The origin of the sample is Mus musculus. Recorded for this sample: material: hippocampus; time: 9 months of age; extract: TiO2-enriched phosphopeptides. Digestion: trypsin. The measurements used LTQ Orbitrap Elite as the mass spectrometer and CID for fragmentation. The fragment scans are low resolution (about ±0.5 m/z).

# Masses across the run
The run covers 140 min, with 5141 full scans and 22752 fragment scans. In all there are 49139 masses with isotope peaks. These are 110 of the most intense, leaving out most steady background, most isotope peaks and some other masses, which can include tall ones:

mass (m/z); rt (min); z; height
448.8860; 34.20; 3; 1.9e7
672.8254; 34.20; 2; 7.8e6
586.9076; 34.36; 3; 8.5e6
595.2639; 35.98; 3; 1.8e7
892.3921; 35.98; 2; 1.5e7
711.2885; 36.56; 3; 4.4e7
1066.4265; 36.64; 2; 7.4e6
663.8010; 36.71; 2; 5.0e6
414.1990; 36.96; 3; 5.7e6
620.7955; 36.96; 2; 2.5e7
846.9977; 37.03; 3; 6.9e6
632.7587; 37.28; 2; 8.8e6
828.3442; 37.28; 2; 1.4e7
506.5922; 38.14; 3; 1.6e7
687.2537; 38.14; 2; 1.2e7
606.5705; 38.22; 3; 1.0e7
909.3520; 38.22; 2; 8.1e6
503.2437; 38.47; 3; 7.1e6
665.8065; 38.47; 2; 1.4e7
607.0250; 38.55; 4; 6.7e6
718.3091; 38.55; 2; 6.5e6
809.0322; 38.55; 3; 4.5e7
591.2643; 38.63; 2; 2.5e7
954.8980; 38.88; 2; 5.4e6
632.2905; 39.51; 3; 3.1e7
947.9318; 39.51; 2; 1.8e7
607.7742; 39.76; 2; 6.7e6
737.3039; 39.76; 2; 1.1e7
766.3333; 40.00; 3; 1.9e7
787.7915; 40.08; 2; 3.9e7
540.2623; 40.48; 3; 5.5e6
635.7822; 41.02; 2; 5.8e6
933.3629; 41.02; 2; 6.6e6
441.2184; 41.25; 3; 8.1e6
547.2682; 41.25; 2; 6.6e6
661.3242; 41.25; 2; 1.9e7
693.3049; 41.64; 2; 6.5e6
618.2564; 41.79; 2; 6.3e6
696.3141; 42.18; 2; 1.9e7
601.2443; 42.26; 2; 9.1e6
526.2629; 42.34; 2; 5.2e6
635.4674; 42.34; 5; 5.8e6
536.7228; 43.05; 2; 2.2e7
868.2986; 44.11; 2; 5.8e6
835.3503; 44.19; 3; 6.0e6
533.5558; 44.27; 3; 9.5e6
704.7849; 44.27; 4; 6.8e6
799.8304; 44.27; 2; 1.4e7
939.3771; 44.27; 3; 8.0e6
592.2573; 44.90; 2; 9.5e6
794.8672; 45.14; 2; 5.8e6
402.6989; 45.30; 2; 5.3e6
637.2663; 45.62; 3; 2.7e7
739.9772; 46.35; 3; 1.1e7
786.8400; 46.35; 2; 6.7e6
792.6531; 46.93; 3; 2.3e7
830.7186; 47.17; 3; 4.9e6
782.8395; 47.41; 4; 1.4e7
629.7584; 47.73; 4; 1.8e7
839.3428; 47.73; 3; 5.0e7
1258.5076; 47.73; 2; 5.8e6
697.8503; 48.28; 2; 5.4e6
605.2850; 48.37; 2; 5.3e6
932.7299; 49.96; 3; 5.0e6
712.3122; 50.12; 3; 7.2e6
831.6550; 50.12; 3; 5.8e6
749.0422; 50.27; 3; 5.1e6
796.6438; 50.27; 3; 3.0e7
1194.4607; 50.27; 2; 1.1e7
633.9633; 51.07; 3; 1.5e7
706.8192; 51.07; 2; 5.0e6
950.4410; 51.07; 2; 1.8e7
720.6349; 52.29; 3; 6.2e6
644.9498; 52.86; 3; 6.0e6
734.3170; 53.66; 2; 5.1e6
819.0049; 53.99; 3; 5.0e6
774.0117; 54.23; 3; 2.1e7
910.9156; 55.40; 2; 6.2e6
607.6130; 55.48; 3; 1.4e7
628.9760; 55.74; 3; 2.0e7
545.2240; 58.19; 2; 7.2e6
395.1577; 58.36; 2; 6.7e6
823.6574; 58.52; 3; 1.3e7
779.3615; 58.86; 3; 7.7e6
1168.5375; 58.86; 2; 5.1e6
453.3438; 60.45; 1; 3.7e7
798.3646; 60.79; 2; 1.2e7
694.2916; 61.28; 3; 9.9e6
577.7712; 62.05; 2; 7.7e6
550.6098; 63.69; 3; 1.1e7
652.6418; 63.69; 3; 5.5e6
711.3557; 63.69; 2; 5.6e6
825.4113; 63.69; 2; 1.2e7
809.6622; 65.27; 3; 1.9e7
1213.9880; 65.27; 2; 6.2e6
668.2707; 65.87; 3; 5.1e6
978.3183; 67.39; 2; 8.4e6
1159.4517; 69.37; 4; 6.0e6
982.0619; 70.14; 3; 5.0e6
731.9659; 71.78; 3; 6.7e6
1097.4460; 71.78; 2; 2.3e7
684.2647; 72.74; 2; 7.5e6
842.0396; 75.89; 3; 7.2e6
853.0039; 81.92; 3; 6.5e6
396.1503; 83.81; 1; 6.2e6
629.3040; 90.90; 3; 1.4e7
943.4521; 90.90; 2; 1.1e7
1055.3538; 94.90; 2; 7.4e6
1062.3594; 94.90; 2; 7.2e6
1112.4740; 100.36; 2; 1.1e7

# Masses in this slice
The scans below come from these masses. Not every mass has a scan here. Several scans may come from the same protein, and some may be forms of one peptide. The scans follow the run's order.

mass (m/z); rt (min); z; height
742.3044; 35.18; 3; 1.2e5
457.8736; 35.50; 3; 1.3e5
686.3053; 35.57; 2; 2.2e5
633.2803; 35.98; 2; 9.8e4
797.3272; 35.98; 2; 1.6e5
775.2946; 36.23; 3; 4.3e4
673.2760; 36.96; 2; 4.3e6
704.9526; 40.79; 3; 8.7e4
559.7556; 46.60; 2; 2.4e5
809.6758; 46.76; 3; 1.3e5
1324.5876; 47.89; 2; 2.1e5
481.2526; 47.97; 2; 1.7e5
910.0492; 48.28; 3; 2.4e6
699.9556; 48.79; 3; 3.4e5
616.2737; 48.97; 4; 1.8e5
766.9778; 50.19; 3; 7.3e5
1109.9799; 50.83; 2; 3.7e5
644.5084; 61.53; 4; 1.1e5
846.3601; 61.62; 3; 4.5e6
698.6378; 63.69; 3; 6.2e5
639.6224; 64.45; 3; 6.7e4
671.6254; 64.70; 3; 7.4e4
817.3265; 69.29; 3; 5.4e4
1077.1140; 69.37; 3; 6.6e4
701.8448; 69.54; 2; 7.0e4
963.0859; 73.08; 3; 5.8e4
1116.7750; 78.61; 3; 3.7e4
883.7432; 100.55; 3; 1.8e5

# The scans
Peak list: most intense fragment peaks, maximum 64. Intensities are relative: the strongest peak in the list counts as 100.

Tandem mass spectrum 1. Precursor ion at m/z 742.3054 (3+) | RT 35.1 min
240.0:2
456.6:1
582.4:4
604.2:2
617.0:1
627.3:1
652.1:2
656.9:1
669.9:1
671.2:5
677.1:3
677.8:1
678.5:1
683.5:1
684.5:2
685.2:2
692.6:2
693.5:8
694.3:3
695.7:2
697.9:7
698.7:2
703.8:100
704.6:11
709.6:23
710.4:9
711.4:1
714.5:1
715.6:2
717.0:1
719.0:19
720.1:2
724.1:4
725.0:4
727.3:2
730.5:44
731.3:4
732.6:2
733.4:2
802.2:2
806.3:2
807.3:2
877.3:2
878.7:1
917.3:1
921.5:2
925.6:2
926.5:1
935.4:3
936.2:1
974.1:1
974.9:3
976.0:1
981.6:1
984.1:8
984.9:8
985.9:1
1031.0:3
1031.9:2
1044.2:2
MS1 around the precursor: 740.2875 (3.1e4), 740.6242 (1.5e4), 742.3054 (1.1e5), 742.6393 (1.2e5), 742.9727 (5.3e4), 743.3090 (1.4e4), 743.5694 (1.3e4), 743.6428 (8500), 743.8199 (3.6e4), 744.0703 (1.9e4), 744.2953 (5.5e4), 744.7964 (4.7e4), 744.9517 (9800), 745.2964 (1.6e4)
Peaks accounted for:
604.2 y(5)
719.0 y(6)
984.1 y(18)^2
935.4 y(18)-H3PO4^2
582.4 b(11)-H3PO4^2
802.2 b(15)-H2O^2
709.6 p-H3PO4^3
720.1 y(6) 13C
Best hit: EKPNS(ph)GGTKS(ph)DSASDSQEIK
Reliability: 30%
Runners-up: EKPNS(ph)GGT(ph)KSDSASDSQEIK (prob. 15%); EKPNSGGTKS(ph)DS(ph)ASDSQEIK (prob. 15%); EKPNS(ph)GGTKSDS(ph)ASDSQEIK (prob. 15%); anything else (prob. 25%)
The site of the modification is ambiguous.
From: Glycylpeptide N-tetradecanoyltransferase 2 (Nmt2, O70311), if the peptide is right

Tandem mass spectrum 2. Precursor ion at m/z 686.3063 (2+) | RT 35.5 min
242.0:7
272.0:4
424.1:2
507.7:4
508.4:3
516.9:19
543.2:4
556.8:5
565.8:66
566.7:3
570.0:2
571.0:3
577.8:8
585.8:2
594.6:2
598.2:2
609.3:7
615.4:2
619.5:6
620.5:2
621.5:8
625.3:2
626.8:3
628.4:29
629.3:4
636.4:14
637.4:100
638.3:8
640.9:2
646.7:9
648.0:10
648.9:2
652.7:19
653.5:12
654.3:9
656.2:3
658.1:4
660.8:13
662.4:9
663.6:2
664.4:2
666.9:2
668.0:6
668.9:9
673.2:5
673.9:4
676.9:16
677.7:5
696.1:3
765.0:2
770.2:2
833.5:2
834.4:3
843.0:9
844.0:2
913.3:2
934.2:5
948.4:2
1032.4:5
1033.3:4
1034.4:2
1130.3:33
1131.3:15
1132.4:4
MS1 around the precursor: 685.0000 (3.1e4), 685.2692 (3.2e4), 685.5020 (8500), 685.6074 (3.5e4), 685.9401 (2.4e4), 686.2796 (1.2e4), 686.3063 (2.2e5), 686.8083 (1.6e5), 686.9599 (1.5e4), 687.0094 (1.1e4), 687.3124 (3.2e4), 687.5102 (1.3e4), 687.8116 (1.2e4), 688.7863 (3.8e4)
Peaks accounted for:
424.1 y(3)
696.1 y(6)
934.2 y(8)
1130.3 y(10)
565.8 y(10)^2
242.0 b(2)
948.4 b(9)
598.2 y(6)-H3PO4
1032.4 y(10)-H3PO4
577.8 b(11)-H3PO4^2
516.9 y(10)-H3PO4^2 or y(9)^2
637.4 p-H3PO4^2
1131.3 y(10) 13C
Best hit: IQPVTHSGQHS(ph)T
Reliability: 95%
From: D(1A) dopamine receptor (Drd1, Q61616)

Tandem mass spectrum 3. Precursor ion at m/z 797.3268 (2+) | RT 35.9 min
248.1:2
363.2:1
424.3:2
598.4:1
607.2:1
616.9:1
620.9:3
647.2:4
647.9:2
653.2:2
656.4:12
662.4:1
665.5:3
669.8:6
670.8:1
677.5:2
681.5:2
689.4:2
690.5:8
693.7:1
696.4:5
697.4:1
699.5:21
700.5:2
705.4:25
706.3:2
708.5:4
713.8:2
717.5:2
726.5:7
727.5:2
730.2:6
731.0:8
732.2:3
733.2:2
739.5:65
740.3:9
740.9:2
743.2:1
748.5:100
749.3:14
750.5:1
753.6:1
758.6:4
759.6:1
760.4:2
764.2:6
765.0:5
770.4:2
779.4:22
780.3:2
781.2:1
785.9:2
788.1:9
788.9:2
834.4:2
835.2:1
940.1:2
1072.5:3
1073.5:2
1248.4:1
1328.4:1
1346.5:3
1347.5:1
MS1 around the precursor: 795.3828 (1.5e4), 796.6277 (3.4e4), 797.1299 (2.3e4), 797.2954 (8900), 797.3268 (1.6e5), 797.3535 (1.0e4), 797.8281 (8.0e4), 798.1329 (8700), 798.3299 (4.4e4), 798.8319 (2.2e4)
Peaks accounted for:
248.1 y(2)
1072.5 y(9)
669.8 y(11)^2
705.4 y(12)^2
834.4 b(8)
1346.5 b(12)
662.4 y(6)-H3PO4
656.4 y(12)-H3PO4^2
696.4 y(12)-H2O^2
424.3 b(5)-H3PO4
748.5 p-H3PO4^2
788.1 p-H2O^2
835.2 b(8) 13C
1073.5 y(9) 13C
1347.5 b(12) 13C
Best hit: SPAVS(ph)PSKTS(ph)EDTK
Reliability: 60%
Runners-up: SPAVS(ph)PSKT(ph)SEDTK (prob. 35%)
The site of the modification is ambiguous.
From: Beta-adducin (Add2, Q9QYB8)

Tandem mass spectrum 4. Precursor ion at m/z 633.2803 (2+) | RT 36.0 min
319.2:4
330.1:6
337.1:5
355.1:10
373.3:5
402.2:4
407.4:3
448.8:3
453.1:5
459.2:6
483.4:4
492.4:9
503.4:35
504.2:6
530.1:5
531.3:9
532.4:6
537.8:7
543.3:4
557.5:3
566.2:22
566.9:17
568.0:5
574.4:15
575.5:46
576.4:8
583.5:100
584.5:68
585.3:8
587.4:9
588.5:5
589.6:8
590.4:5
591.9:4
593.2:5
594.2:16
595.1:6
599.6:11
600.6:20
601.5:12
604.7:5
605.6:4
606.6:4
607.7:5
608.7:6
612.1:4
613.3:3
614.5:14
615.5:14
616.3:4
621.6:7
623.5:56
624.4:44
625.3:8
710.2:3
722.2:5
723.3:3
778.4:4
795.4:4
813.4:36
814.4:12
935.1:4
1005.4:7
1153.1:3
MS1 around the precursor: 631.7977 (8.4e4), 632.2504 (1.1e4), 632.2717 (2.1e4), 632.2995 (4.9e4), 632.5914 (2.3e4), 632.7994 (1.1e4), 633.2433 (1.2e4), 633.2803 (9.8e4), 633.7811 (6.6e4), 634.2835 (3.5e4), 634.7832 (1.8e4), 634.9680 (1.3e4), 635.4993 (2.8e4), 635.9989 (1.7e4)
Peaks accounted for:
402.2 y(3)
459.2 y(4)
587.4 y(5)
813.4 y(7)
453.1 b(4)
795.4 y(7)-H2O
492.4 y(9)-H2O^2
355.1 b(4)-H3PO4
814.4 y(7) 13C
Best hit: S(ph)PSTPEQGVQR
Reliability: 45%
Runners-up: SPS(ph)TPEQGVQR (prob. 25%); SPST(ph)PEQGVQR (prob. 20%)
The site of the modification is ambiguous.
From: Protein Aster-B (Gramd1b, Q80TI0)

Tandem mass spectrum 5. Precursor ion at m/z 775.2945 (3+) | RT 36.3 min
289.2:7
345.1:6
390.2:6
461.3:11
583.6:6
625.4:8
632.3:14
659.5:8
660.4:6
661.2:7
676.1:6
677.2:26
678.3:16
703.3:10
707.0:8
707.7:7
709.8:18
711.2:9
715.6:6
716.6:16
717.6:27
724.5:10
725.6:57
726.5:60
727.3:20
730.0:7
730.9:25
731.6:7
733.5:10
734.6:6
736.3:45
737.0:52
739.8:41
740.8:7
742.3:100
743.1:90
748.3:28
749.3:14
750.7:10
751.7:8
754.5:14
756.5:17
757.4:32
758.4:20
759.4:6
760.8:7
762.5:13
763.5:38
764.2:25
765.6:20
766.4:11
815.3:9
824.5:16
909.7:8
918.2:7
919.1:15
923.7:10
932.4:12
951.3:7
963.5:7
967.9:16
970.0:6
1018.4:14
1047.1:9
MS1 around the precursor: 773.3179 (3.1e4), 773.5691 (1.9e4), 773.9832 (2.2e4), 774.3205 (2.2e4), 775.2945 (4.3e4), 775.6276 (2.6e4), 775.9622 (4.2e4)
Peaks accounted for:
289.2 y(3)
390.2 y(4)
461.3 y(5)
677.2 y(7)
748.3 y(8)
963.5 y(10)
951.3 b(9)
824.5 b(15)^2
932.4 b(17)^2
967.9 b(18)^2
1018.4 b(19)^2
1047.1 b(20)^2
632.3 b(12)-H3PO4^2
676.1 b(13)-H3PO4^2
739.8 b(14)-H3PO4^2
815.3 b(15)-H2O^2
919.1 b(18)-H3PO4^2
742.3 p-H3PO4^3
749.3 y(8) 13C
Best hit: HPDGEEDGNS(ph)DQSQASEATGGR
Reliability: 85%
Runners-up: HPDGEEDGNSDQS(ph)QASEATGGR (prob. 5%)
The site of the modification is ambiguous.
From: Melanoma-associated antigen D1 (Maged2, Q9ER67)

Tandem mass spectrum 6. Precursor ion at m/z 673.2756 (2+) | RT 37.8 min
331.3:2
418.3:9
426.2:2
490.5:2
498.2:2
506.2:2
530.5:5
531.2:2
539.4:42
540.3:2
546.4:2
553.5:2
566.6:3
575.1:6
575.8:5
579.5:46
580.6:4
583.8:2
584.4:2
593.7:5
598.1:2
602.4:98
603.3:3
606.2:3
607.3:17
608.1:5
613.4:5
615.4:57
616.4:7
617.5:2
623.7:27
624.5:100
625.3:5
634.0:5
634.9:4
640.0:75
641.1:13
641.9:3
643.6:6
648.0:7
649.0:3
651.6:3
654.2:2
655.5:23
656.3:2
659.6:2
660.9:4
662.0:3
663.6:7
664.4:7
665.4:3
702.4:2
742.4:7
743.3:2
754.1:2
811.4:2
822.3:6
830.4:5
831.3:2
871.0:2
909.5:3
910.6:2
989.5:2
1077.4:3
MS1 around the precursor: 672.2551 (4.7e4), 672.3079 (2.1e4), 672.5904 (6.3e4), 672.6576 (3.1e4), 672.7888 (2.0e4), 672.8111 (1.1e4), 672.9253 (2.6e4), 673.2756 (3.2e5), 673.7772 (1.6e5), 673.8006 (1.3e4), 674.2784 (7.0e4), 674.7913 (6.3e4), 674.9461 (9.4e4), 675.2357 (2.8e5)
Peaks accounted for:
498.2 y(4)
822.3 y(7)
909.5 y(8)
1077.4 y(10)
539.4 y(10)^2
811.4 y(8)-H3PO4
426.2 b(5)-H3PO4
506.2 b(5)-H2O
830.4 b(8)-H2O
624.5 p-H3PO4^2
Best hit: ST(ph)PASPVQS(ph)PSK
Reliability: 35%
Runners-up: S(ph)TPASPVQS(ph)PSK (prob. 30%); S(ph)TPAS(ph)PVQSPSK (prob. 10%); ST(ph)PAS(ph)PVQSPSK (prob. 10%)
The site of the modification is ambiguous.
From: Beta-adducin (Add2, Q9QYB8)

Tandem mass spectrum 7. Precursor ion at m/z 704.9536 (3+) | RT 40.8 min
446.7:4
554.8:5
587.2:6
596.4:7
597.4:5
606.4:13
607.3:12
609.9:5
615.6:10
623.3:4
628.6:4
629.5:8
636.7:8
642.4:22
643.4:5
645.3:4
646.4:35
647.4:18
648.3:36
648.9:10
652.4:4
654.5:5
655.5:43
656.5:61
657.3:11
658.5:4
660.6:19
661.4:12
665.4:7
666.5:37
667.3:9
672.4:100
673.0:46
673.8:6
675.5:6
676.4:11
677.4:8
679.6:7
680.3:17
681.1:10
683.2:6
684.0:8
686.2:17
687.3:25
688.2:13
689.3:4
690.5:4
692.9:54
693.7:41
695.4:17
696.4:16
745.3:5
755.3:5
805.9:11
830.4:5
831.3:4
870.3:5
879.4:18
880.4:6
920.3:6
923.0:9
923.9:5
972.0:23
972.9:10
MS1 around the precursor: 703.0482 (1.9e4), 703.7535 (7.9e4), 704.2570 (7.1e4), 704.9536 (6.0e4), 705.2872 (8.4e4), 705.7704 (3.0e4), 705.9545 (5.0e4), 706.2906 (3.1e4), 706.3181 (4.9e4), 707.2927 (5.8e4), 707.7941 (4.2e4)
Peaks accounted for:
554.8 y(9)^2
755.3 y(13)^2
805.9 y(14)^2
879.4 y(15)^2
629.5 y(16)^3
972.0 y(17)^2
686.2 y(18)^3
830.4 y(15)-H3PO4^2
923.0 y(17)-H3PO4^2
687.3 b(7)-H2O
672.4 p-H3PO4^3
688.2 b(7)-H2O 13C
Best hit: GLGQM(ox)TTNADTDGDS(ph)YKDK
Reliability: 55%
Runners-up: GLGQM(ox)TTNADT(ph)DGDSYKDK (prob. 20%); GLGQM(ox)TTNADTDGDSY(ph)KDK (prob. 10%); anything else (prob. 15%)
The site of the modification is ambiguous.
From: Beta-adducin (Add2, Q9QYB8)

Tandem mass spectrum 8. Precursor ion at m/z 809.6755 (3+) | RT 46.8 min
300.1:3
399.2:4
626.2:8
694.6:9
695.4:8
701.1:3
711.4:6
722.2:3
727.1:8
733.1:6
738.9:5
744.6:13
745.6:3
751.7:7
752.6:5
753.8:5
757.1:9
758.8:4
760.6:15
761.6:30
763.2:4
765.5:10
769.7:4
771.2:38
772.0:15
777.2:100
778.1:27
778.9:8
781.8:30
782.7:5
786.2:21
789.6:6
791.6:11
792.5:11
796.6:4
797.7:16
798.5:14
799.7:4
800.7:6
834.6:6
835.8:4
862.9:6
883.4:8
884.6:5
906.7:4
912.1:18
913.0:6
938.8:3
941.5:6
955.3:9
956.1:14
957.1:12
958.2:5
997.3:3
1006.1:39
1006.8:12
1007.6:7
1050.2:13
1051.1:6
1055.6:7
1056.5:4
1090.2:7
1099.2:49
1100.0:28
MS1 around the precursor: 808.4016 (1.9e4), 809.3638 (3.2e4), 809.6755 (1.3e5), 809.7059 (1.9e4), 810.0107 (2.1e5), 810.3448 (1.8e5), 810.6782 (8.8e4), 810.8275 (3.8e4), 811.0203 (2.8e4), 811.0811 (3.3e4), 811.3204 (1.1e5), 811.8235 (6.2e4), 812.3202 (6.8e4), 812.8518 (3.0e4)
Peaks accounted for:
626.2 y(5)
694.6 y(12)^2
883.4 y(15)^2
912.1 y(16)^2
955.3 y(17)^2
1006.1 y(18)^2
1055.6 y(19)^2
1099.2 y(20)^2
862.9 y(16)-H3PO4^2
906.7 y(17)-H3PO4^2
1050.2 y(20)-H3PO4^2
300.1 b(3)-H2O
399.2 b(4)-H2O
941.5 b(10)-H3PO4
777.2 p-H3PO4^3
Best hit: TESVTSGPLS(ph)PEGS(ph)PSKS(ph)PSKK
Reliability: 60%
Runners-up: TESVTSGPLS(ph)PEGS(ph)PSKSPS(ph)KK (prob. 15%); TESVTSGPLS(ph)PEGSPS(ph)KS(ph)PSKK (prob. 10%); anything else (prob. 15%)
The site of the modification is ambiguous.
From: Beta-adducin (Add2, Q9QYB8)

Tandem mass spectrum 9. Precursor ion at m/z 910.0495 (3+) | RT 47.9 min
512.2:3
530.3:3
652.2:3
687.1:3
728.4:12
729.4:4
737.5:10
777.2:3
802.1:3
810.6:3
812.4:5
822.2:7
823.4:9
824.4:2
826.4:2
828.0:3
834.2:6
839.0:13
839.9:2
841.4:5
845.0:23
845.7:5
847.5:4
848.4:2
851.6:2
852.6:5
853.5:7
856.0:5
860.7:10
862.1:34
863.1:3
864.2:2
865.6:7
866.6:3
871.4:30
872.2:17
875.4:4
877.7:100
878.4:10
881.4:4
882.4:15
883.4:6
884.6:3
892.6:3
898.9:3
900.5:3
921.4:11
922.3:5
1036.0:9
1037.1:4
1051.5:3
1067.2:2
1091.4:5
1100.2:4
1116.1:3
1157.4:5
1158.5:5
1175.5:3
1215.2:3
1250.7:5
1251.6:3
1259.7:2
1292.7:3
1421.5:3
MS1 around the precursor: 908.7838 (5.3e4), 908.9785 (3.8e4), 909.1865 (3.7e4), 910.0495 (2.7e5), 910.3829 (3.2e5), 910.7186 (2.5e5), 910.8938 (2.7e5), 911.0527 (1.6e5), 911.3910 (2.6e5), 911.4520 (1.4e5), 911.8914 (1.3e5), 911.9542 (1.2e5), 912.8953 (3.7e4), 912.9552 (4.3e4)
Peaks accounted for:
1157.4 y(10)
875.4 y(15)^2
1036.0 y(18)^2
1100.2 y(19)^2
1215.2 y(21)^2
1250.7 y(22)^2
812.4 b(8)
1175.5 b(11)
728.4 y(13)-H3PO4^2
881.4 b(9)-H3PO4
1292.7 b(13)-H3PO4
1067.2 b(20)-H3PO4^2
737.5 b(14)-H3PO4^2 or b(7)-H2O
877.7 p-H3PO4^3
Best hit: DIATEKPGS(ph)PVKST(ph)PAS(ph)PVQS(ph)PSK
Reliability: 45%
Runners-up: DIATEKPGS(ph)PVKS(ph)TPAS(ph)PVQS(ph)PSK (prob. 25%); DIATEKPGS(ph)PVKST(ph)PAS(ph)PVQSPS(ph)K (prob. 15%); DIATEKPGS(ph)PVKS(ph)TPAS(ph)PVQSPS(ph)K (prob. 10%)
The site of the modification is ambiguous.
From: Beta-adducin (Add2, Q9QYB8)

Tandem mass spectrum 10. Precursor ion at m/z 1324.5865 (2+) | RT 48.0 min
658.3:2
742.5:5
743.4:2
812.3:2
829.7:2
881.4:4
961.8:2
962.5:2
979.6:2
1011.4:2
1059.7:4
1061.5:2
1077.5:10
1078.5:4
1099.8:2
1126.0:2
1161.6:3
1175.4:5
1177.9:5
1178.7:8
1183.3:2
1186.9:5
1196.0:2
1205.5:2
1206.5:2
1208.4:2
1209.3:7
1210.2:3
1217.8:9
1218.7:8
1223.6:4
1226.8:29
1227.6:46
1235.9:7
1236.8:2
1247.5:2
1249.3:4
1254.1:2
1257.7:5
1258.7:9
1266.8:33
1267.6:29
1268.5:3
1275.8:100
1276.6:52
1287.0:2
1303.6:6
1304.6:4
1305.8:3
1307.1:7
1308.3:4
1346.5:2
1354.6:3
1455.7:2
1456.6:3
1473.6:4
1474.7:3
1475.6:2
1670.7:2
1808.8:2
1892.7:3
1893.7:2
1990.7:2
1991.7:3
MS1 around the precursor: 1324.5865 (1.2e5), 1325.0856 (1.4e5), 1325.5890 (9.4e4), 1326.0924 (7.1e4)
Peaks accounted for: no assignments
Best hit: not identified

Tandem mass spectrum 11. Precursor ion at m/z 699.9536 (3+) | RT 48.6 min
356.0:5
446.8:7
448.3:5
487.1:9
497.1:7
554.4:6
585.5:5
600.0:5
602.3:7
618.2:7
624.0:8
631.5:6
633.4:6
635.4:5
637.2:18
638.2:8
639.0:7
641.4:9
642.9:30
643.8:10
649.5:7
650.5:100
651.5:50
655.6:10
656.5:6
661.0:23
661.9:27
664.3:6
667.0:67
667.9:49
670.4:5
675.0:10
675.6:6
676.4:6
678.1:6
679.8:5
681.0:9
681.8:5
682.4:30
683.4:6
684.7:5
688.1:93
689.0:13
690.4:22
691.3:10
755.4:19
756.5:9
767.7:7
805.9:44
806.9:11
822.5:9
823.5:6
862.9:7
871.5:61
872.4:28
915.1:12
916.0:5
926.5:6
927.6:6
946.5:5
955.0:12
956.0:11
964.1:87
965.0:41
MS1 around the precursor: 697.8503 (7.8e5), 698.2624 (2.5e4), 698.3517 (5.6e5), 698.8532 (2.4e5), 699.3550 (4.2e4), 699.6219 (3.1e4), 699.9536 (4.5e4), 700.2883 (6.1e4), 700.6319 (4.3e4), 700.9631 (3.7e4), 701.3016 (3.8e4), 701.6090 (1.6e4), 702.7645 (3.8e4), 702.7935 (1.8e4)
Peaks accounted for:
755.4 y(13)^2
805.9 y(14)^2
871.5 y(15)^2
964.1 y(17)^2
642.9 y(17)^3
487.1 b(5)
822.5 y(15)-H3PO4^2
915.1 y(17)-H3PO4^2
955.0 y(17)-H2O^2
667.0 p-H3PO4^3
Best hit: GLGQMTTNADTDGDS(ph)YKDK at M+1
Reliability: 30%
Runners-up: GLGQMTTNADTDGDSY(ph)KDK at M+1 (prob. 15%); GLGQMT(ph)TNADTDGDSYKDK at M+1 (prob. 5%); GLGQMTTNADT(ph)DGDSYKDK at M+1 (prob. 5%); anything else (prob. 45%)
The site of the modification is ambiguous.
From: Beta-adducin (Add2, Q9QYB8), if the peptide is right

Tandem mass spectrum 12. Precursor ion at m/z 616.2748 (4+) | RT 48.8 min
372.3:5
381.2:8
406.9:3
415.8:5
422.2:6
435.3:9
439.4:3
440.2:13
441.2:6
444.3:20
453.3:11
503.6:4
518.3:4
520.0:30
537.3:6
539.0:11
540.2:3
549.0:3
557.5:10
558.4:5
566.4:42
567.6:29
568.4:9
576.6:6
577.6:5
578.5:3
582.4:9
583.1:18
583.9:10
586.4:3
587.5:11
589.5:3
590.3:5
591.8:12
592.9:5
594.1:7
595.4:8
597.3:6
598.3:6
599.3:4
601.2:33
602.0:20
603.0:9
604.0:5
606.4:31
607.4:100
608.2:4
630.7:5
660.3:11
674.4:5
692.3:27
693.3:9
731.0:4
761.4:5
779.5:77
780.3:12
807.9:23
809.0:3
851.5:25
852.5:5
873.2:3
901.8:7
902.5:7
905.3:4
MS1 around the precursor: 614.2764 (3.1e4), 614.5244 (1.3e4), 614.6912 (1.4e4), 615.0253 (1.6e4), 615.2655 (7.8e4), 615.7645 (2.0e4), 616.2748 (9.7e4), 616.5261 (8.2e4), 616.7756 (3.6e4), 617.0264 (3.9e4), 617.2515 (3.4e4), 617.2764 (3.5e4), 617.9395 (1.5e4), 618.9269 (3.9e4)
Peaks accounted for:
779.5 y(14)^2
520.0 y(14)^3
807.9 y(15)^2
539.0 y(15)^3
851.5 y(16)^2
660.3 b(6)
761.4 b(7)
381.2 b(7)^2
905.3 b(9)
453.3 b(9)^2
440.2 y(8)-H3PO4^2
591.8 p-H3PO4^4
Best hit: DKTESVTSGPLSPEGS(ph)PSKS(ph)PSK
Reliability: 40%
Runners-up: DKTESVTSGPLSPEGSPSKS(ph)PS(ph)K (prob. 10%); DKTESVTSGPLSPEGS(ph)PSKSPS(ph)K (prob. 10%); DKTESVTSGPLSPEGS(ph)PS(ph)KSPSK (prob. 5%); anything else (prob. 35%)
The site of the modification is ambiguous.
From: Beta-adducin (Add2, Q9QYB8), if the peptide is right

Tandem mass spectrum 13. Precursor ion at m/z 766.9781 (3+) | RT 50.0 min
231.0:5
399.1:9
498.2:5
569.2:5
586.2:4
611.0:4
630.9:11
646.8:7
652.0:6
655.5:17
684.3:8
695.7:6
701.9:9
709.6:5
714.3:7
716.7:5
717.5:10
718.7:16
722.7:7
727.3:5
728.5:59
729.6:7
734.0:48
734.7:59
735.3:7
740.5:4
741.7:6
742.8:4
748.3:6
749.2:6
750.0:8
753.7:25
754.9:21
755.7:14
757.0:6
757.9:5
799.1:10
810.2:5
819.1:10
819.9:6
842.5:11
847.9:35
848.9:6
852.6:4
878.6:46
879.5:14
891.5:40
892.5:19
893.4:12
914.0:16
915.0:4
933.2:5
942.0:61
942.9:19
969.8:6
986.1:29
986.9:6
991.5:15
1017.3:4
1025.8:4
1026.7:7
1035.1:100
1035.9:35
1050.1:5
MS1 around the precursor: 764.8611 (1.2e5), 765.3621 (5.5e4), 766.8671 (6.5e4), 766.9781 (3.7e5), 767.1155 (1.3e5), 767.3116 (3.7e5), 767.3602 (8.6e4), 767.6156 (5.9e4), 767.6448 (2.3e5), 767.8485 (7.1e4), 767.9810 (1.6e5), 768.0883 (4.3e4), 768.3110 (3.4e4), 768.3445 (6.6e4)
Peaks accounted for:
498.2 y(4)
630.9 y(11)^2
714.3 y(12)^2
819.1 y(14)^2
847.9 y(15)^2
891.5 y(16)^2
942.0 y(17)^2
991.5 y(18)^2
1035.1 y(19)^2
231.0 b(2)
1017.3 y(9)-NH3
799.1 y(15)-H3PO4^2
842.5 y(16)-H3PO4^2
986.1 y(19)-H3PO4^2
399.1 b(4)-H2O
852.6 b(17)-H3PO4^2
734.7 p-H3PO4^3
Best hit: TESVTSGPLS(ph)PEGS(ph)PSKS(ph)PSK
Reliability: 55%
Runners-up: TESVTSGPLS(ph)PEGS(ph)PSKSPS(ph)K (prob. 15%); TESVTSGPLS(ph)PEGSPS(ph)KS(ph)PSK (prob. 10%); TESVTSGPLS(ph)PEGSPSKS(ph)PS(ph)K (prob. 5%); anything else (prob. 15%)
The site of the modification is ambiguous.
From: Beta-adducin (Add2, Q9QYB8)

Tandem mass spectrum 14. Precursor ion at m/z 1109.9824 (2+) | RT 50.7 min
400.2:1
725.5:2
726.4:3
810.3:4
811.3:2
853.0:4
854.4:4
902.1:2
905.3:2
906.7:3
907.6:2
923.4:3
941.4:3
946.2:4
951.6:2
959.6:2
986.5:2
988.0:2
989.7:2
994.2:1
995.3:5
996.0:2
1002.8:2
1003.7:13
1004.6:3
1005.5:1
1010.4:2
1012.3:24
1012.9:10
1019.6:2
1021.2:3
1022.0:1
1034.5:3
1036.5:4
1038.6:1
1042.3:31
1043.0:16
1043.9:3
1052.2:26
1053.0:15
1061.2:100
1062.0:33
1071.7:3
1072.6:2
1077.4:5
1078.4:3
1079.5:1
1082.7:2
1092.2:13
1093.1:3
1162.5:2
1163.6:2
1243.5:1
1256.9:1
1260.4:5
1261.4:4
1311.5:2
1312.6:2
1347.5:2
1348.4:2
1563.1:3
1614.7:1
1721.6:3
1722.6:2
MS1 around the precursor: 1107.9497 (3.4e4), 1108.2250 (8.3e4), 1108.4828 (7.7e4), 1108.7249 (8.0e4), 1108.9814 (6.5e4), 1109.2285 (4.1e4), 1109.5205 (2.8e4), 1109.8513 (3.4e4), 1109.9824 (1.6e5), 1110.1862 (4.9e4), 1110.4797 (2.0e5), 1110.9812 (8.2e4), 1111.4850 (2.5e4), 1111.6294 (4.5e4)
Peaks accounted for:
810.3 y(7)
1034.5 y(9)
1260.4 y(11)
951.6 y(18)^2
1721.6 b(17)
400.2 y(4)-H3PO4
1162.5 y(11)-H3PO4
946.2 y(19)-H3PO4^2
854.4 b(9)-H2O
941.4 b(10)-H2O
1311.5 b(14)-H3PO4
1061.2 p-H3PO4^2
811.3 y(7) 13C
1163.6 y(11)-H3PO4 13C
1261.4 y(11) 13C
1722.6 b(17) 13C
Best hit: TESVTSGPLSPEGS(ph)PSKS(ph)PSK
Reliability: 70%
Runners-up: TESVTSGPLSPEGS(ph)PSKSPS(ph)K (prob. 15%); TESVTSGPLSPEGSPS(ph)KS(ph)PSK (prob. 5%)
The site of the modification is ambiguous.
From: Beta-adducin (Add2, Q9QYB8)

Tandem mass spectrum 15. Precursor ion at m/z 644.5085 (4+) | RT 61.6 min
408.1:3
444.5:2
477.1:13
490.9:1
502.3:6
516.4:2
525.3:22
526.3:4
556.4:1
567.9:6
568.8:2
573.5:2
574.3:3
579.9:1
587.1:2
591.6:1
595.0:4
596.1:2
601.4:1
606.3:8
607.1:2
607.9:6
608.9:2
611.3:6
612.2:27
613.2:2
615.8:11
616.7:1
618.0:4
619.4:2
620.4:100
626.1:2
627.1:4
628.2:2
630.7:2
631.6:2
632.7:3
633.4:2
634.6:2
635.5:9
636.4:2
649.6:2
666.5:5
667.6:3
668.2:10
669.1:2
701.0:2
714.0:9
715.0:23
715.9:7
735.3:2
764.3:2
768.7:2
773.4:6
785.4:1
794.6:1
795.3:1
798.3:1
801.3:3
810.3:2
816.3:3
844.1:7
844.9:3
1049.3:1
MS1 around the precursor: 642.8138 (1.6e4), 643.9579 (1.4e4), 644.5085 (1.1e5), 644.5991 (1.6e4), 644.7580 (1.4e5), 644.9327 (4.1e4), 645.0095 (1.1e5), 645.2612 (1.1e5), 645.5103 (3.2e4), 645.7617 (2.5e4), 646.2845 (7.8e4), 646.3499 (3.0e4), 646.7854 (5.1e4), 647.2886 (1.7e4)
Peaks accounted for:
666.5 y(11)^2
715.0 y(12)^2
477.1 y(12)^3
612.2 b(5)
611.3 b(6)-H3PO4
525.3 b(10)-H3PO4^2
620.4 p-H3PO4^4
613.2 b(5) 13C
Best hit: S(ph)EDTVPEAAS(ph)PPPSQGQHYFDR
Reliability: 70%
Runners-up: SEDT(ph)VPEAAS(ph)PPPSQGQHYFDR (prob. 15%)
The site of the modification is ambiguous.
From: Beta-adducin (Add2, Q9QYB8)

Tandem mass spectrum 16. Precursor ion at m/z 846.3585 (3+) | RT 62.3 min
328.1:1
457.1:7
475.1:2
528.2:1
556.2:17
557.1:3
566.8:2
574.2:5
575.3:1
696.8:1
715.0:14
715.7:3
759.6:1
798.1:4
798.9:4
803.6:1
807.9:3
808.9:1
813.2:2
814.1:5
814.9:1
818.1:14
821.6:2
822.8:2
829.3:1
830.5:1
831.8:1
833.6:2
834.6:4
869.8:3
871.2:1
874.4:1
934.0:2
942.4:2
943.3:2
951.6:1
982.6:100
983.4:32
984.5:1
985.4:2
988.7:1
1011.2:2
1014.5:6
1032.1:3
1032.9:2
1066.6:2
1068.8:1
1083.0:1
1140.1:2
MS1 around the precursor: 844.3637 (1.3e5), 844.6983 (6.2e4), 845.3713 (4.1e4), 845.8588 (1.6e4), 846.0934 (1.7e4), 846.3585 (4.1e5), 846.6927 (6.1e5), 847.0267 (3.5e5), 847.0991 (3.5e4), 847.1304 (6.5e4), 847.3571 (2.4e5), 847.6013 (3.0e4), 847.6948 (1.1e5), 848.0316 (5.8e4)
Peaks accounted for:
715.0 y(12)^2
982.6 y(17)^2
1032.1 y(18)^2
475.1 b(4)
574.2 b(5)
457.1 b(4)-H2O
556.2 b(5)-H2O
557.1 b(5)-H2O 13C
575.3 b(5) 13C
Best hit: (ac)-SEDTVPEAAS(ph)PPPSQGQHYFDR
Reliability: 80%
Runners-up: (ac)-SEDTVPEAASPPPSQGQHY(ph)FDR (prob. 5%)
The site of the modification is ambiguous.
From: Beta-adducin (Add2, Q9QYB8)

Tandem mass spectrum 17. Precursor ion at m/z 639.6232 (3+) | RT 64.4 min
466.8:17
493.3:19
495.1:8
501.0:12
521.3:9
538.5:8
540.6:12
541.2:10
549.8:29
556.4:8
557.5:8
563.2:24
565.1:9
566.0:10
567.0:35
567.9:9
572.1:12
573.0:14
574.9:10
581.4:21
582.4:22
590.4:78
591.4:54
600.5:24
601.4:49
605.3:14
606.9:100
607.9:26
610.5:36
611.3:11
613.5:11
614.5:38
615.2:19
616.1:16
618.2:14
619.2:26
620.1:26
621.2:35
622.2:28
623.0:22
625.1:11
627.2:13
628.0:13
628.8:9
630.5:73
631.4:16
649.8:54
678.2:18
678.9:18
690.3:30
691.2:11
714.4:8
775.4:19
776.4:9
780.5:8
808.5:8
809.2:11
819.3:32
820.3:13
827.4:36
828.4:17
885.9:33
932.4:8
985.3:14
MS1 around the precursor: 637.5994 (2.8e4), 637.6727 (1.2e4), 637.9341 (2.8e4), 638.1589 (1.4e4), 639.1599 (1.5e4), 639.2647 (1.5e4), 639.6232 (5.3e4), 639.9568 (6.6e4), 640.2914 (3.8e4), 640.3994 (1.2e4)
Peaks accounted for:
690.3 y(6)
819.3 y(7)
932.4 y(8)
601.4 y(11)^2
649.8 y(12)^2
775.4 y(15)^2
619.2 b(6)
985.3 b(10)
493.3 b(10)^2
549.8 b(11)^2
614.5 b(12)^2
885.9 b(17)^2
521.3 b(6)-H3PO4
618.2 b(7)-H3PO4
501.0 b(11)-H3PO4^2
780.5 b(16)-H3PO4^2
606.9 p-H3PO4^3
691.2 y(6) 13C
820.3 y(7) 13C
Best hit: ISS(ph)PPGPPGDLEDEEGLK
Reliability: 75%
Runners-up: IS(ph)SPPGPPGDLEDEEGLK (prob. 15%)
The site of the modification is ambiguous.
From: GRB10-interacting GYF protein 1 (Gigyf1, Q99MR1)

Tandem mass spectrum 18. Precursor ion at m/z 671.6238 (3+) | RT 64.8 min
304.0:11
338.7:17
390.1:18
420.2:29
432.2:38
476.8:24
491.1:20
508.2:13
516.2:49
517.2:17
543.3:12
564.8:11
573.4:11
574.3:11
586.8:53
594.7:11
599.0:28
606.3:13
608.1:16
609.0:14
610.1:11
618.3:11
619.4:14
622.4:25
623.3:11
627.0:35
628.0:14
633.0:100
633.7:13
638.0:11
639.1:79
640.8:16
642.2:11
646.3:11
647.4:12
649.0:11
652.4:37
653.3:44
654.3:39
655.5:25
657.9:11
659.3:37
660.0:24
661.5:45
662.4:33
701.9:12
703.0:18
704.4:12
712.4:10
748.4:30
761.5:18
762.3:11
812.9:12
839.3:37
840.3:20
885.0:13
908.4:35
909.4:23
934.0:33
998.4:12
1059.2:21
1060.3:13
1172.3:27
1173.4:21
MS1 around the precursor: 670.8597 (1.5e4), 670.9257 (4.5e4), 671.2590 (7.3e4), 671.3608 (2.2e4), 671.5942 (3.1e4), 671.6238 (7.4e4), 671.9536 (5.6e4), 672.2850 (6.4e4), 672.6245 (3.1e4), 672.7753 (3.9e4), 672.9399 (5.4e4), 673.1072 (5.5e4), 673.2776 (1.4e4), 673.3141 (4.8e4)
Peaks accounted for:
390.1 y(3)
647.4 y(6)
704.4 y(7)
761.5 y(8)
508.2 y(10)^2
564.8 y(11)^2
622.4 y(12)^2
998.4 b(9)
543.3 b(10)^2
627.0 b(11)^2
712.4 b(14)^2
934.0 b(18)^2
653.3 b(6)-H2O
606.3 b(12)-H3PO4^2
646.3 b(12)-H2O^2
491.1 y(4) or b(9)-H2O^2
573.4 y(12)-H3PO4^2 or y(5)-NH3
885.0 b(18)-H3PO4^2 or y(17)-H2O^2
639.1 p-H3PO4^3
Best hit: EPNSENVDISS(ph)GGGVTGWK
Reliability: 55%
Runners-up: EPNSENVDIS(ph)SGGGVTGWK (prob. 35%)
The site of the modification is ambiguous.
From: Ras-related protein Rab-10 (Rab10, P61027)

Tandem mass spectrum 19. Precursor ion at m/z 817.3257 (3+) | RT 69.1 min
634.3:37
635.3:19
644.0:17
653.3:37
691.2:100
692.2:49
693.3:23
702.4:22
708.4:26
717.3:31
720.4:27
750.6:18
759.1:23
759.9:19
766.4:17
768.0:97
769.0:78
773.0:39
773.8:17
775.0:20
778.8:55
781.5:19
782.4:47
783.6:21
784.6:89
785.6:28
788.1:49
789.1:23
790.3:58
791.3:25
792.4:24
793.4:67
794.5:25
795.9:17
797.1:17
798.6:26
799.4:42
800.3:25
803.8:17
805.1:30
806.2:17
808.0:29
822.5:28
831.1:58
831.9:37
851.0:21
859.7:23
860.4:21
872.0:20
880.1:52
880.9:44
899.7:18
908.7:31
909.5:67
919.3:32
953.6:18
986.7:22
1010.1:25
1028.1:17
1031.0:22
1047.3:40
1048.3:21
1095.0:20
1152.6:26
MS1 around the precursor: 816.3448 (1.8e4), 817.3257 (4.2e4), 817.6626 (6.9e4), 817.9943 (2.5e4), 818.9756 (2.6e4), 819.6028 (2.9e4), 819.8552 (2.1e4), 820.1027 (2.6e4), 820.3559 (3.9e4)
Peaks accounted for:
634.3 y(6)
691.2 y(7)
790.3 y(8)
919.3 y(9)
1047.3 y(11)
702.4 b(11)^2
766.4 b(13)^2
908.7 b(16)^2
1031.0 b(18)^2
1095.0 b(20)^2
1152.6 b(21)^2
717.3 b(13)-H3PO4^2
653.3 b(11)-H3PO4^2 or b(5)
784.6 p-H3PO4^3
635.3 y(6) 13C
692.2 y(7) 13C
791.3 y(8) 13C
1048.3 y(11) 13C
Best hit: RDS(ph)LTS(ph)PEDELGAEVGDEAGDK
Reliability: 60%
Runners-up: RDSLT(ph)S(ph)PEDELGAEVGDEAGDK (prob. 20%); RDS(ph)LT(ph)SPEDELGAEVGDEAGDK (prob. 10%)
The site of the modification is ambiguous.
From: Protein FAM171A2 (Fam171a2, A2A699)

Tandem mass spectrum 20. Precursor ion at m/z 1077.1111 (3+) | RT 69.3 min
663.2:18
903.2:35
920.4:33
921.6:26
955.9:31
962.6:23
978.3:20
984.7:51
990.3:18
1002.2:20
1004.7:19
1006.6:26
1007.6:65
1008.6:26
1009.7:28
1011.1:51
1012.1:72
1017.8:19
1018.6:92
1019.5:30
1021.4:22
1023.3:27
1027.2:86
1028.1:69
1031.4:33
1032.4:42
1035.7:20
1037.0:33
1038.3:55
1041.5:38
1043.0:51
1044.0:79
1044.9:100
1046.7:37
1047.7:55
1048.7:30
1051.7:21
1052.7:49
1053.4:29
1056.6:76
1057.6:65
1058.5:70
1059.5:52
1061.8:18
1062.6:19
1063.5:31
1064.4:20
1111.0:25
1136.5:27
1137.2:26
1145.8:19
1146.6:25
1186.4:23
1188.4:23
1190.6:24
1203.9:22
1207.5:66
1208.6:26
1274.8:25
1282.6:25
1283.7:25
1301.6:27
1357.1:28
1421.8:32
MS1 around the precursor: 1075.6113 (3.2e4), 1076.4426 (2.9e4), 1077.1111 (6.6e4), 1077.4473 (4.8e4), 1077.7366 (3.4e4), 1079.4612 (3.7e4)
Peaks accounted for:
663.2 y(5)
920.4 y(8)
1007.6 y(9)
1136.5 y(10)
1207.5 y(11)
903.2 y(16)^2
1031.4 y(18)^2
1283.7 b(24)^2
1190.6 y(11)-NH3
1021.4 b(10)-H2O
962.6 b(18)-H3PO4^2
1062.6 b(20)-H3PO4^2
1044.0 p-H3PO4^3
1008.6 y(9) 13C
1208.6 y(11) 13C
Best hit: S(ph)APDGGDEETQEQLQDQIAESGSIEEEEK at M+1
Reliability: 70%
Runners-up: SAPDGGDEET(ph)QEQLQDQIAESGSIEEEEK at M+1 (prob. 10%); anything else (prob. 20%)
The site of the modification is ambiguous.
From: WD repeat and FYVE domain-containing protein 3 (Wdfy3, Q6VNB8), if the peptide is right

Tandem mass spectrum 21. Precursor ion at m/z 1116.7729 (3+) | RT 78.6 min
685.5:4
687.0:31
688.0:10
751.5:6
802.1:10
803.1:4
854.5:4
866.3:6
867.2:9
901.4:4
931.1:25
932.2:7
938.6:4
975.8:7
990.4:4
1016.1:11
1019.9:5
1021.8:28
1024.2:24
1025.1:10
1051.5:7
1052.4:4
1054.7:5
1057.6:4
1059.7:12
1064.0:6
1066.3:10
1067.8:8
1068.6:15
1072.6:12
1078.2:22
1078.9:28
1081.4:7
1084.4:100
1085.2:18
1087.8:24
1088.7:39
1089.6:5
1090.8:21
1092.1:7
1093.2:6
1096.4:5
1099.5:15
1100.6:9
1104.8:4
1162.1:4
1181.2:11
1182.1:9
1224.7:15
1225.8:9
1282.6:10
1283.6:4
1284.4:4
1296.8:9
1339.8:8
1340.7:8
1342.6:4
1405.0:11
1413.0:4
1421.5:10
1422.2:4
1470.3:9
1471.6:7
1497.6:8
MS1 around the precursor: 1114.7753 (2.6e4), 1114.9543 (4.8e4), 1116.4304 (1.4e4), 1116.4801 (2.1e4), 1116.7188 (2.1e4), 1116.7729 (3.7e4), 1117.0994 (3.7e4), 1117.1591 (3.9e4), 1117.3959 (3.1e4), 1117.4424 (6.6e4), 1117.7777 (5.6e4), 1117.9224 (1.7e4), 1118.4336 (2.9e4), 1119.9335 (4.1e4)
Peaks accounted for:
990.4 y(9)
687.0 y(12)^2
751.5 y(13)^2
802.1 y(14)^2
866.3 y(15)^2
931.1 y(16)^2
1024.2 y(17)^2
1059.7 y(18)^2
1087.8 y(19)^2
1181.2 y(20)^2
1224.7 y(21)^2
1339.8 y(23)^2
901.4 b(7)
1066.3 b(18)-H3PO4^2
1084.4 p-H3PO4^3
Best hit: TSS(ph)WEDDSWGAWEETEPREPEEEGNTSK
Reliability: 45%
Runners-up: TS(ph)SWEDDSWGAWEETEPREPEEEGNTSK (prob. 35%); T(ph)SSWEDDSWGAWEETEPREPEEEGNTSK (prob. 20%)
The site of the modification is ambiguous.
From: Rab3 GTPase-activating protein non-catalytic subunit (Rab3gap2, Q8BMG7)

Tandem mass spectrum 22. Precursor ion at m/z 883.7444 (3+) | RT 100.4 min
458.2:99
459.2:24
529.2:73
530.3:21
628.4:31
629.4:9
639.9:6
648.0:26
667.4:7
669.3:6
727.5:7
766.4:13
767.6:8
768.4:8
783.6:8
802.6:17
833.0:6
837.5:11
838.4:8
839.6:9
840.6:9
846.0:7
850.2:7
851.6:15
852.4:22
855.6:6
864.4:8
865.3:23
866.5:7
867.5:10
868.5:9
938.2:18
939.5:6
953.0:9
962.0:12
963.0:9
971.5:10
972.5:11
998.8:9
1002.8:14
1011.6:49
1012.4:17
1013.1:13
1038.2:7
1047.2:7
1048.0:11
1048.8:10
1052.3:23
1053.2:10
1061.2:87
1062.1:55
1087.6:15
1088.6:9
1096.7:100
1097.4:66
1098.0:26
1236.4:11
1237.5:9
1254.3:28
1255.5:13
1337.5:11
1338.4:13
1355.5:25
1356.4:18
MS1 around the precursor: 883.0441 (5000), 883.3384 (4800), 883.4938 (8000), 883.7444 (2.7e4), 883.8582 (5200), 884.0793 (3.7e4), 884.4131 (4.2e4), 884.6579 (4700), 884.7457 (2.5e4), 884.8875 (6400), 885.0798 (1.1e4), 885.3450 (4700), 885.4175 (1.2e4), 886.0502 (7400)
Peaks accounted for:
458.2 y(4)
529.2 y(5)
628.4 y(6)
727.5 y(7)
971.5 y(9)
648.0 y(12)^2
855.6 y(16)^2
1254.3 b(11)
1355.5 b(12)
783.6 b(14)^2
962.0 b(17)^2
1011.6 b(18)^2
1061.2 b(19)^2
1096.7 b(20)^2
1236.4 b(11)-H2O
1337.5 b(12)-H2O
669.3 b(12)-H2O^2
953.0 b(17)-H2O^2
1048.0 b(20)-H3PO4^2
1087.6 b(20)-H2O^2
459.2 y(4) 13C
530.3 y(5) 13C
1237.5 b(11)-H2O 13C
1255.5 b(11) 13C
1356.4 b(12) 13C
Best hit: TGLC(cam)S(ph)PEDNSLTPLLDEVVAPEGR
Reliability: 75%
Runners-up: T(ph)GLC(cam)SPEDNSLTPLLDEVVAPEGR (prob. 10%); anything else (prob. 15%)
The site of the modification is ambiguous.
From: Protein FAM171A2 (Fam171a2, A2A699)

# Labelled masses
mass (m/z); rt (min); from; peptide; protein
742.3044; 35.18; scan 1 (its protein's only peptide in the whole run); EKPNS(ph)GGTKS(ph)DSASDSQEIK (only a guess); Nmt2, if the peptide is right (rests on one peptide)
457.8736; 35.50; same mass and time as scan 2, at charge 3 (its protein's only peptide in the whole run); IQPVTHSGQHS(ph)T; Drd1 (rests on one peptide)
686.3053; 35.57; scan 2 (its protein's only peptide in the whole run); IQPVTHSGQHS(ph)T; Drd1 (rests on one peptide)
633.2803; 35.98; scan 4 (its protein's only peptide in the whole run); S(ph)PSTPEQGVQR (site uncertain); Gramd1b (rests on one peptide)
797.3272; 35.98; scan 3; SPAVS(ph)PSKTS(ph)EDTK (site uncertain); Add2
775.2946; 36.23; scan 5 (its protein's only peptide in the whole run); HPDGEEDGNS(ph)DQSQASEATGGR (site uncertain); Maged2 (rests on one peptide)
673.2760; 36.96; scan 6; ST(ph)PASPVQS(ph)PSK (site uncertain); Add2
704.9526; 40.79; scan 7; GLGQM(ox)TTNADTDGDS(ph)YKDK (site uncertain); Add2
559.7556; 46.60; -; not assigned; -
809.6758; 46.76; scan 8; TESVTSGPLS(ph)PEGS(ph)PSKS(ph)PSKK (site uncertain); Add2
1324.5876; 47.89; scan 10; not assigned; -
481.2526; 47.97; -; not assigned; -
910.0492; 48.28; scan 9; DIATEKPGS(ph)PVKST(ph)PAS(ph)PVQS(ph)PSK (site uncertain); Add2
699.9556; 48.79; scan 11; GLGQMTTNADTDGDS(ph)YKDK at M+1 (only a guess); Add2, if the peptide is right
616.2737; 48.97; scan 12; DKTESVTSGPLSPEGS(ph)PSKS(ph)PSK (only a guess); Add2, if the peptide is right
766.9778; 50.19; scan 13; TESVTSGPLS(ph)PEGS(ph)PSKS(ph)PSK (site uncertain); Add2
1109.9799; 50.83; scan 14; TESVTSGPLSPEGS(ph)PSKS(ph)PSK (site uncertain); Add2
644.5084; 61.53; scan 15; S(ph)EDTVPEAAS(ph)PPPSQGQHYFDR (site uncertain); Add2
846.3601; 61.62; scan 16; (ac)-SEDTVPEAAS(ph)PPPSQGQHYFDR (site uncertain); Add2
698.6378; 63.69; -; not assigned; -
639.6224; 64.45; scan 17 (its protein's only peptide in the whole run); ISS(ph)PPGPPGDLEDEEGLK (site uncertain); Gigyf1 (rests on one peptide)
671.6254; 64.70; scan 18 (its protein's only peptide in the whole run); EPNSENVDISS(ph)GGGVTGWK (site uncertain); Rab10 (rests on one peptide)
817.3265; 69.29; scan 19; RDS(ph)LTS(ph)PEDELGAEVGDEAGDK (site uncertain); Fam171a2
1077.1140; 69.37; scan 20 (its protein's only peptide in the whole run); S(ph)APDGGDEETQEQLQDQIAESGSIEEEEK at M+1 (uncertain); Wdfy3, if the peptide is right (rests on one peptide)
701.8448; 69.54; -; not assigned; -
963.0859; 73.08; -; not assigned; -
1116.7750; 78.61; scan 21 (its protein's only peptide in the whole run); TSS(ph)WEDDSWGAWEETEPREPEEEGNTSK (site uncertain); Rab3gap2 (rests on one peptide)
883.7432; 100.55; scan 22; TGLC(cam)S(ph)PEDNSLTPLLDEVVAPEGR (site uncertain); Fam171a2

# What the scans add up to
- Scans 3, 6, 7, 8, 9, 13, 14, 15 and 16: 7 peptides of Beta-adducin (Add2, Q9QYB8). These scans cover residues 2-23, 586-609, 614-627 and 664-704 of its 725 residues. Scans 11 and 12 may belong here too.
- Scans 19 and 22: 2 peptides of Protein FAM171A2 (Fam171a2, A2A699). These scans cover residues 735-758 and 783-804 of its 822 residues.